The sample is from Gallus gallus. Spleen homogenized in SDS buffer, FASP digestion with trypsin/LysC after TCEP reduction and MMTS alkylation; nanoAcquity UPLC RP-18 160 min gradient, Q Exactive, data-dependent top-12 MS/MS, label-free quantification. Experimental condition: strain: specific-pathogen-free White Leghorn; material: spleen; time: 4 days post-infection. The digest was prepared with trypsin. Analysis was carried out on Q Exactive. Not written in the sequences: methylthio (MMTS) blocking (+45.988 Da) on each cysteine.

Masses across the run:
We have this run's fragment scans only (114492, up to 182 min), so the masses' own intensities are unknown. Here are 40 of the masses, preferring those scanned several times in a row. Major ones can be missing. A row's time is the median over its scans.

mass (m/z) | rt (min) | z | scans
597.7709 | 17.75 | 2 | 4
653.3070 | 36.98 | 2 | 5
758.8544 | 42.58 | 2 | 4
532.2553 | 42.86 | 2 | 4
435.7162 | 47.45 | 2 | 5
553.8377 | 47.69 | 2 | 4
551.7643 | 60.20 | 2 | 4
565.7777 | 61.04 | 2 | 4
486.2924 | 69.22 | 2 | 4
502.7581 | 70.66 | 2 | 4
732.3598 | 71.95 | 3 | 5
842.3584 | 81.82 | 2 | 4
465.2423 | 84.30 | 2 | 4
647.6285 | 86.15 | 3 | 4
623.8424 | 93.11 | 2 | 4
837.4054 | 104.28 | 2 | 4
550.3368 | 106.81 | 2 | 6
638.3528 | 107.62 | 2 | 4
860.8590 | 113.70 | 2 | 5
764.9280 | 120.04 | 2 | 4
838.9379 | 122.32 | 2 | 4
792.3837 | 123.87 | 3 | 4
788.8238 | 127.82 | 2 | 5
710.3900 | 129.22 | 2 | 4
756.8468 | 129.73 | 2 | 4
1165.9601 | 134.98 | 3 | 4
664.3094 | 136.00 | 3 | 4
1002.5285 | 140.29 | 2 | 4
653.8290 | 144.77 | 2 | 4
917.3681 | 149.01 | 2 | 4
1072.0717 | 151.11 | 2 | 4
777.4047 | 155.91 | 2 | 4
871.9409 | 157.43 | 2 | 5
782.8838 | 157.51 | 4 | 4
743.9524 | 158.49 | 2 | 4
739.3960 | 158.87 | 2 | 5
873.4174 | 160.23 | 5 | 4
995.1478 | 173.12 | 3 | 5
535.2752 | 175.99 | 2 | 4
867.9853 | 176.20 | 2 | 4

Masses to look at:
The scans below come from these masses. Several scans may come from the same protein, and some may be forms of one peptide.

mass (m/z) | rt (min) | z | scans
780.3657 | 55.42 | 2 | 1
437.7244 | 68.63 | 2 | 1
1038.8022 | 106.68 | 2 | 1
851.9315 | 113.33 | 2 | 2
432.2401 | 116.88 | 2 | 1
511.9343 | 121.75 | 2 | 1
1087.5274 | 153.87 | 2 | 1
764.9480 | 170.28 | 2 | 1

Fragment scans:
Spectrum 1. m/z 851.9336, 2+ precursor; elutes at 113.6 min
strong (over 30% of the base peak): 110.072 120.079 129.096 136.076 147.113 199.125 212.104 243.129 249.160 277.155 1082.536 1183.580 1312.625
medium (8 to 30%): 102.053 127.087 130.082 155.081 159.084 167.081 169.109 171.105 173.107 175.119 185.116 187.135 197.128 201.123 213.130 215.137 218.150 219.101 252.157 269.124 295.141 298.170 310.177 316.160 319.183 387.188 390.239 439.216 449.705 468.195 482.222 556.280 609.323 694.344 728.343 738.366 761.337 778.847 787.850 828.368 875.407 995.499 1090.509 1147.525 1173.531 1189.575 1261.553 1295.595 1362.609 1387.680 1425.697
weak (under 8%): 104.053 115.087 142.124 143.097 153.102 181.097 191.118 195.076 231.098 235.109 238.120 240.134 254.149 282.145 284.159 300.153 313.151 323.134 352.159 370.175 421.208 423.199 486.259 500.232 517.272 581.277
Peak annotations: 102.053 is immonium E, 136.076 is immonium Y, 147.113 is y1, 249.160 is a2, 277.155 is b2, 282.145 is int. LEG-H2O, 300.153 is int. LEG, 310.177 is y2, 387.188 is int. GSLE, 390.239 is b3, 421.208 is y3-H2O, 439.216 is y3, 609.323 is y5, 738.366 is y6, 995.499 is y9, 1082.536 is y10, 1183.580 is y11, 1295.595 is y12-NH3, 1312.625 is y12, 1425.697 is y13
Peptide matches:
1) YLLETSGSLEGLEYK isolated at M+1 (confidence 99%)
Source protein: Nicotinamide phosphoribosyltransferase (PBEF1, Q58I02)

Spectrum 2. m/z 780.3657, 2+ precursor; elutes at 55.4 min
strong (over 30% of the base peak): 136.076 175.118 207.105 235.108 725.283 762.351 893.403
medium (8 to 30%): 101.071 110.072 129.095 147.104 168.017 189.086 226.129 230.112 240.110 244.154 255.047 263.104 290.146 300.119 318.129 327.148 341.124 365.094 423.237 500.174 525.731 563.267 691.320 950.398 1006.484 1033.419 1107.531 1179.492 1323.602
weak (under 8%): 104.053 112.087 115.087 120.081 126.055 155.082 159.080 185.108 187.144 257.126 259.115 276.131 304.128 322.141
Peak annotations: 101.071 is immonium Q, 104.053 is immonium M, 136.076 is immonium Y, 235.108 is b2, 300.119 is int. SET-H2O, 304.128 is b3-H2O, 318.129 is int. SET, 322.141 is b3, 563.267 is y5, 691.320 is y6, 762.351 is y7, 893.403 is y8, 1006.484 is y9, 1107.531 is y10, 1323.602 is y12
Peptide matches:
1) YASETLMAQSEEAK isolated at M+2 (confidence 99%)
Source protein: Pre-mRNA-splicing factor ISY1 homolog (ISY1, F1P220)

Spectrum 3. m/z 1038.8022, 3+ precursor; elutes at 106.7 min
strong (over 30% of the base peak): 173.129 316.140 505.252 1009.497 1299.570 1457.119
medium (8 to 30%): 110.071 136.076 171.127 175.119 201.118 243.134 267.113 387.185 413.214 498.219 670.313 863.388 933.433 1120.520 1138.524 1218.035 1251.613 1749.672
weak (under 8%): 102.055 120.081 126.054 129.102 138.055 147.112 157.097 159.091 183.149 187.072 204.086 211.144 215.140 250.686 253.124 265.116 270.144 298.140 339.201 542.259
Peak annotations: 102.055 is immonium E, 110.071 is immonium H, 129.102 is y1-H2O, 136.076 is immonium Y, 147.112 is y1, 173.129 is a2, 183.149 is int. PL-CO, 187.072 is int. DA, 201.118 is b2, 211.144 is int. PL, 215.140 is int. LE-CO, 243.134 is int. LE, 298.140 is b3-H2O, 387.185 is b4, 413.214 is y3, 498.219 is b5-H2O, 505.252 is y8++, 542.259 is y4, 670.313 is y5, 1009.497 is y8, 1120.520 is y9-H2O, 1138.524 is y9, 1218.035 is y20++, 1251.613 is y10, 1299.570 is y21++, 1457.119 is y24++, 1749.672 is b15
Peptide matches:
1) SIDAEYYGYRDEDDGILEPLEQEHEK isolated at M+1 (confidence 90%)
Source protein: Pre-mRNA-splicing factor ISY1 homolog (ISY1, F1P220)

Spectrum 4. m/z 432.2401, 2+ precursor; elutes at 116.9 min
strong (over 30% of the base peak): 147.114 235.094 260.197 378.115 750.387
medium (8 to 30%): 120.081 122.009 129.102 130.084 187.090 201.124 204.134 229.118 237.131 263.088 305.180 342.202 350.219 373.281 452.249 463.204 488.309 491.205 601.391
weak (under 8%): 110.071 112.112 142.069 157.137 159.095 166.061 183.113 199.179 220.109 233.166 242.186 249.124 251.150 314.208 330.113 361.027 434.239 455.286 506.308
Peak annotations: 129.102 is y1-H2O, 130.084 is y1-NH3, 147.114 is y1, 201.124 is int. LD-CO, 229.118 is int. LD, 235.094 is a2, 242.186 is y2-H2O, 260.197 is y2, 263.088 is b2, 342.202 is int. LDI, 373.281 is y3, 378.115 is int. CLD, 455.286 is int. LDIL, 463.204 is a4, 488.309 is y4, 491.205 is b4, 601.391 is y5, 750.387 is y6
Peptide matches:
1) ICLDILK (confidence 60%)
2) LCLDLLK (confidence 30%)
3) MMLDLLK (confidence 5%)
Source protein: UBC core domain-containing protein (RCJMB04_3o20, Q5F405)

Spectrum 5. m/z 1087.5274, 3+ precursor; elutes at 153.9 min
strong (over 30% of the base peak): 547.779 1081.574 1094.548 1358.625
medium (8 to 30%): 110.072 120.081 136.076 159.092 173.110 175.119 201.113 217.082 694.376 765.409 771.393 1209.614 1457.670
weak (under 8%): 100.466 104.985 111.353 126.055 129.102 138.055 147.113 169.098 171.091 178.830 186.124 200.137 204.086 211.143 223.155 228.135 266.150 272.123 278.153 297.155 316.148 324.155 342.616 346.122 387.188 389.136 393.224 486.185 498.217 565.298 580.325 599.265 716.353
Peak annotations: 169.098 is int. PA, 175.119 is y1, 211.143 is int. LP, 217.082 is b2, 266.150 is int. PPA, 272.123 is int. AEA, 316.148 is b3, 324.155 is int. PPE, 547.779 is y10++, 694.376 is b7, 765.409 is b8, 771.393 is y7, 1094.548 is y10
Peptide matches:
1) SEVPPALALCGDGPAGGEAEALLPPEPETPTAR isolated at M+2 (confidence 60%)
Source protein: Acetyl-coenzyme A transporter 1 (SLC33A1, A0A8V0X6L4), if the peptide is right

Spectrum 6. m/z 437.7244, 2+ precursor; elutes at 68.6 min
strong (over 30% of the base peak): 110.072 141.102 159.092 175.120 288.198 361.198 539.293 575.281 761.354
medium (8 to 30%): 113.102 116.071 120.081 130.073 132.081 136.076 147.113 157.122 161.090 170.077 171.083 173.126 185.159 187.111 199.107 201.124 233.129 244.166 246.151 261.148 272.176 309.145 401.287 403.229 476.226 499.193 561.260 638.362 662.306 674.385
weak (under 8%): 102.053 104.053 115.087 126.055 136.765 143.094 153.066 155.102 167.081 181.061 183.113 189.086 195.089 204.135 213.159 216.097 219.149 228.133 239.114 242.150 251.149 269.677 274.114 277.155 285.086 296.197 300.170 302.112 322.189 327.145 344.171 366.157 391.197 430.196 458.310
Peak annotations: 159.092 is immonium W, 175.120 is y1, 272.176 is a2, 288.198 is y2, 300.170 is b2, 403.229 is y3, 575.281 is y5, 761.354 is y6
Peptide matches:
1) IWGDDLR (confidence 95%)
Source protein: Nicotinamide phosphoribosyltransferase (PBEF1, Q58I02)

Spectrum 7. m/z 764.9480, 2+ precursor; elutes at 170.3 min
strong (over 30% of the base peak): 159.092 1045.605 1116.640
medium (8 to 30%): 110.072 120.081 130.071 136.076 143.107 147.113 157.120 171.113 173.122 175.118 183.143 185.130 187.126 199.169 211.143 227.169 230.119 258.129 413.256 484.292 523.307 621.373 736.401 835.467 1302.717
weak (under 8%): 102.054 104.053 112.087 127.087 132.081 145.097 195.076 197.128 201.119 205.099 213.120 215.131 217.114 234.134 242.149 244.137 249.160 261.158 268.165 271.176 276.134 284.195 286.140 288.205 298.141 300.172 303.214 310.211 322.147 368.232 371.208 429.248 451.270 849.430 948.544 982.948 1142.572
Peak annotations: 112.087 is immonium R-NH3, 136.076 is immonium Y, 159.092 is immonium W, 171.113 is int. AV, 175.118 is y1, 211.143 is int. PL, 271.176 is y2-NH3, 286.140 is int. VDA, 288.205 is y2, 300.172 is int. LW, 310.211 is int. PLV, 371.208 is int. LWA, 413.256 is b3, 451.270 is y3, 484.292 is b4, 523.307 is y9++, 621.373 is y5, 736.401 is y6, 835.467 is y7, 948.544 is y8, 1045.605 is y9, 1116.640 is y10, 1302.717 is y11
Peptide matches:
1) LLWAPLVDAVYLR (confidence 99%)
Source protein: Acetyl-coenzyme A transporter 1 (SLC33A1, A0A8V0X6L4)

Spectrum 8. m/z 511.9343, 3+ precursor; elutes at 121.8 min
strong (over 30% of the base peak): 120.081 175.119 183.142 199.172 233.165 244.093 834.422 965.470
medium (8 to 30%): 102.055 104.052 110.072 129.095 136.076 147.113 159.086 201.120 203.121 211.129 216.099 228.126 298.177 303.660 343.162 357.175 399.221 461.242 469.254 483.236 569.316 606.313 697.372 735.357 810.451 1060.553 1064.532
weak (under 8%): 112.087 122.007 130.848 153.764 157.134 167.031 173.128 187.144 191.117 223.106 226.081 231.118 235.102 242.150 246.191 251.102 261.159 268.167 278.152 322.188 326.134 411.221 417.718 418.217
Peak annotations: 102.055 is immonium E, 104.052 is immonium M, 110.072 is immonium H, 112.087 is immonium R-NH3, 120.081 is immonium F, 175.119 is y1, 203.121 is int. VM-CO, 216.099 is int. NE-CO, 226.081 is int. NE-H2O, 231.118 is int. VM, 244.093 is int. NE, 303.660 is y4++, 322.188 is y2, 343.162 is int. NEV, 357.175 is int. LNE, 417.718 is y6++, 418.217 is y6++ M+1, 469.254 is y3, 483.236 is y7++, 606.313 is y4, 735.357 is y5, 834.422 is y6, 965.470 is y7, 1064.532 is y8
Peptide matches:
1) ILNEVMVEHFFR (confidence 99%)
Source protein: Required for meiotic nuclear division 5 homolog A (RMND5A, A0A8V0ZAH3)

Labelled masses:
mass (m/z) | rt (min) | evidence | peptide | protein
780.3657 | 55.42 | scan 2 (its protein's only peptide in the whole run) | YASETLMAQSEEAK isolated at M+2 | ISY1 (rests on one peptide)
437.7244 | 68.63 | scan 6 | IWGDDLR | PBEF1
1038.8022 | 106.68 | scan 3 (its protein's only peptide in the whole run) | SIDAEYYGYRDEDDGILEPLEQEHEK isolated at M+1 | ISY1 (rests on one peptide)
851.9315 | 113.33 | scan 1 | YLLETSGSLEGLEYK isolated at M+1 | PBEF1
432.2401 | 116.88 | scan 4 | ICLDILK (I or L uncertain) | UBC core domain-containing protein (Q5F405)
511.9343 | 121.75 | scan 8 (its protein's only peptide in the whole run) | ILNEVMVEHFFR | RMND5A (rests on one peptide)
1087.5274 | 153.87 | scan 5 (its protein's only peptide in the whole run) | SEVPPALALCGDGPAGGEAEALLPPEPETPTAR isolated at M+2 (uncertain) | SLC33A1, if the peptide is right (rests on one peptide)
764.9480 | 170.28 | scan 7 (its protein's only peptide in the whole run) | LLWAPLVDAVYLR | SLC33A1 (rests on one peptide)

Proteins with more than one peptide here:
- Scans 1 and 6: 2 peptides of Nicotinamide phosphoribosyltransferase (PBEF1, Q58I02). These scans cover residues 176-190 and 291-297 of its 493 residues.
- Scans 2 and 3: 2 peptides of Pre-mRNA-splicing factor ISY1 homolog (ISY1, F1P220). These scans cover residues 154-179 and 262-275 of its 280 residues.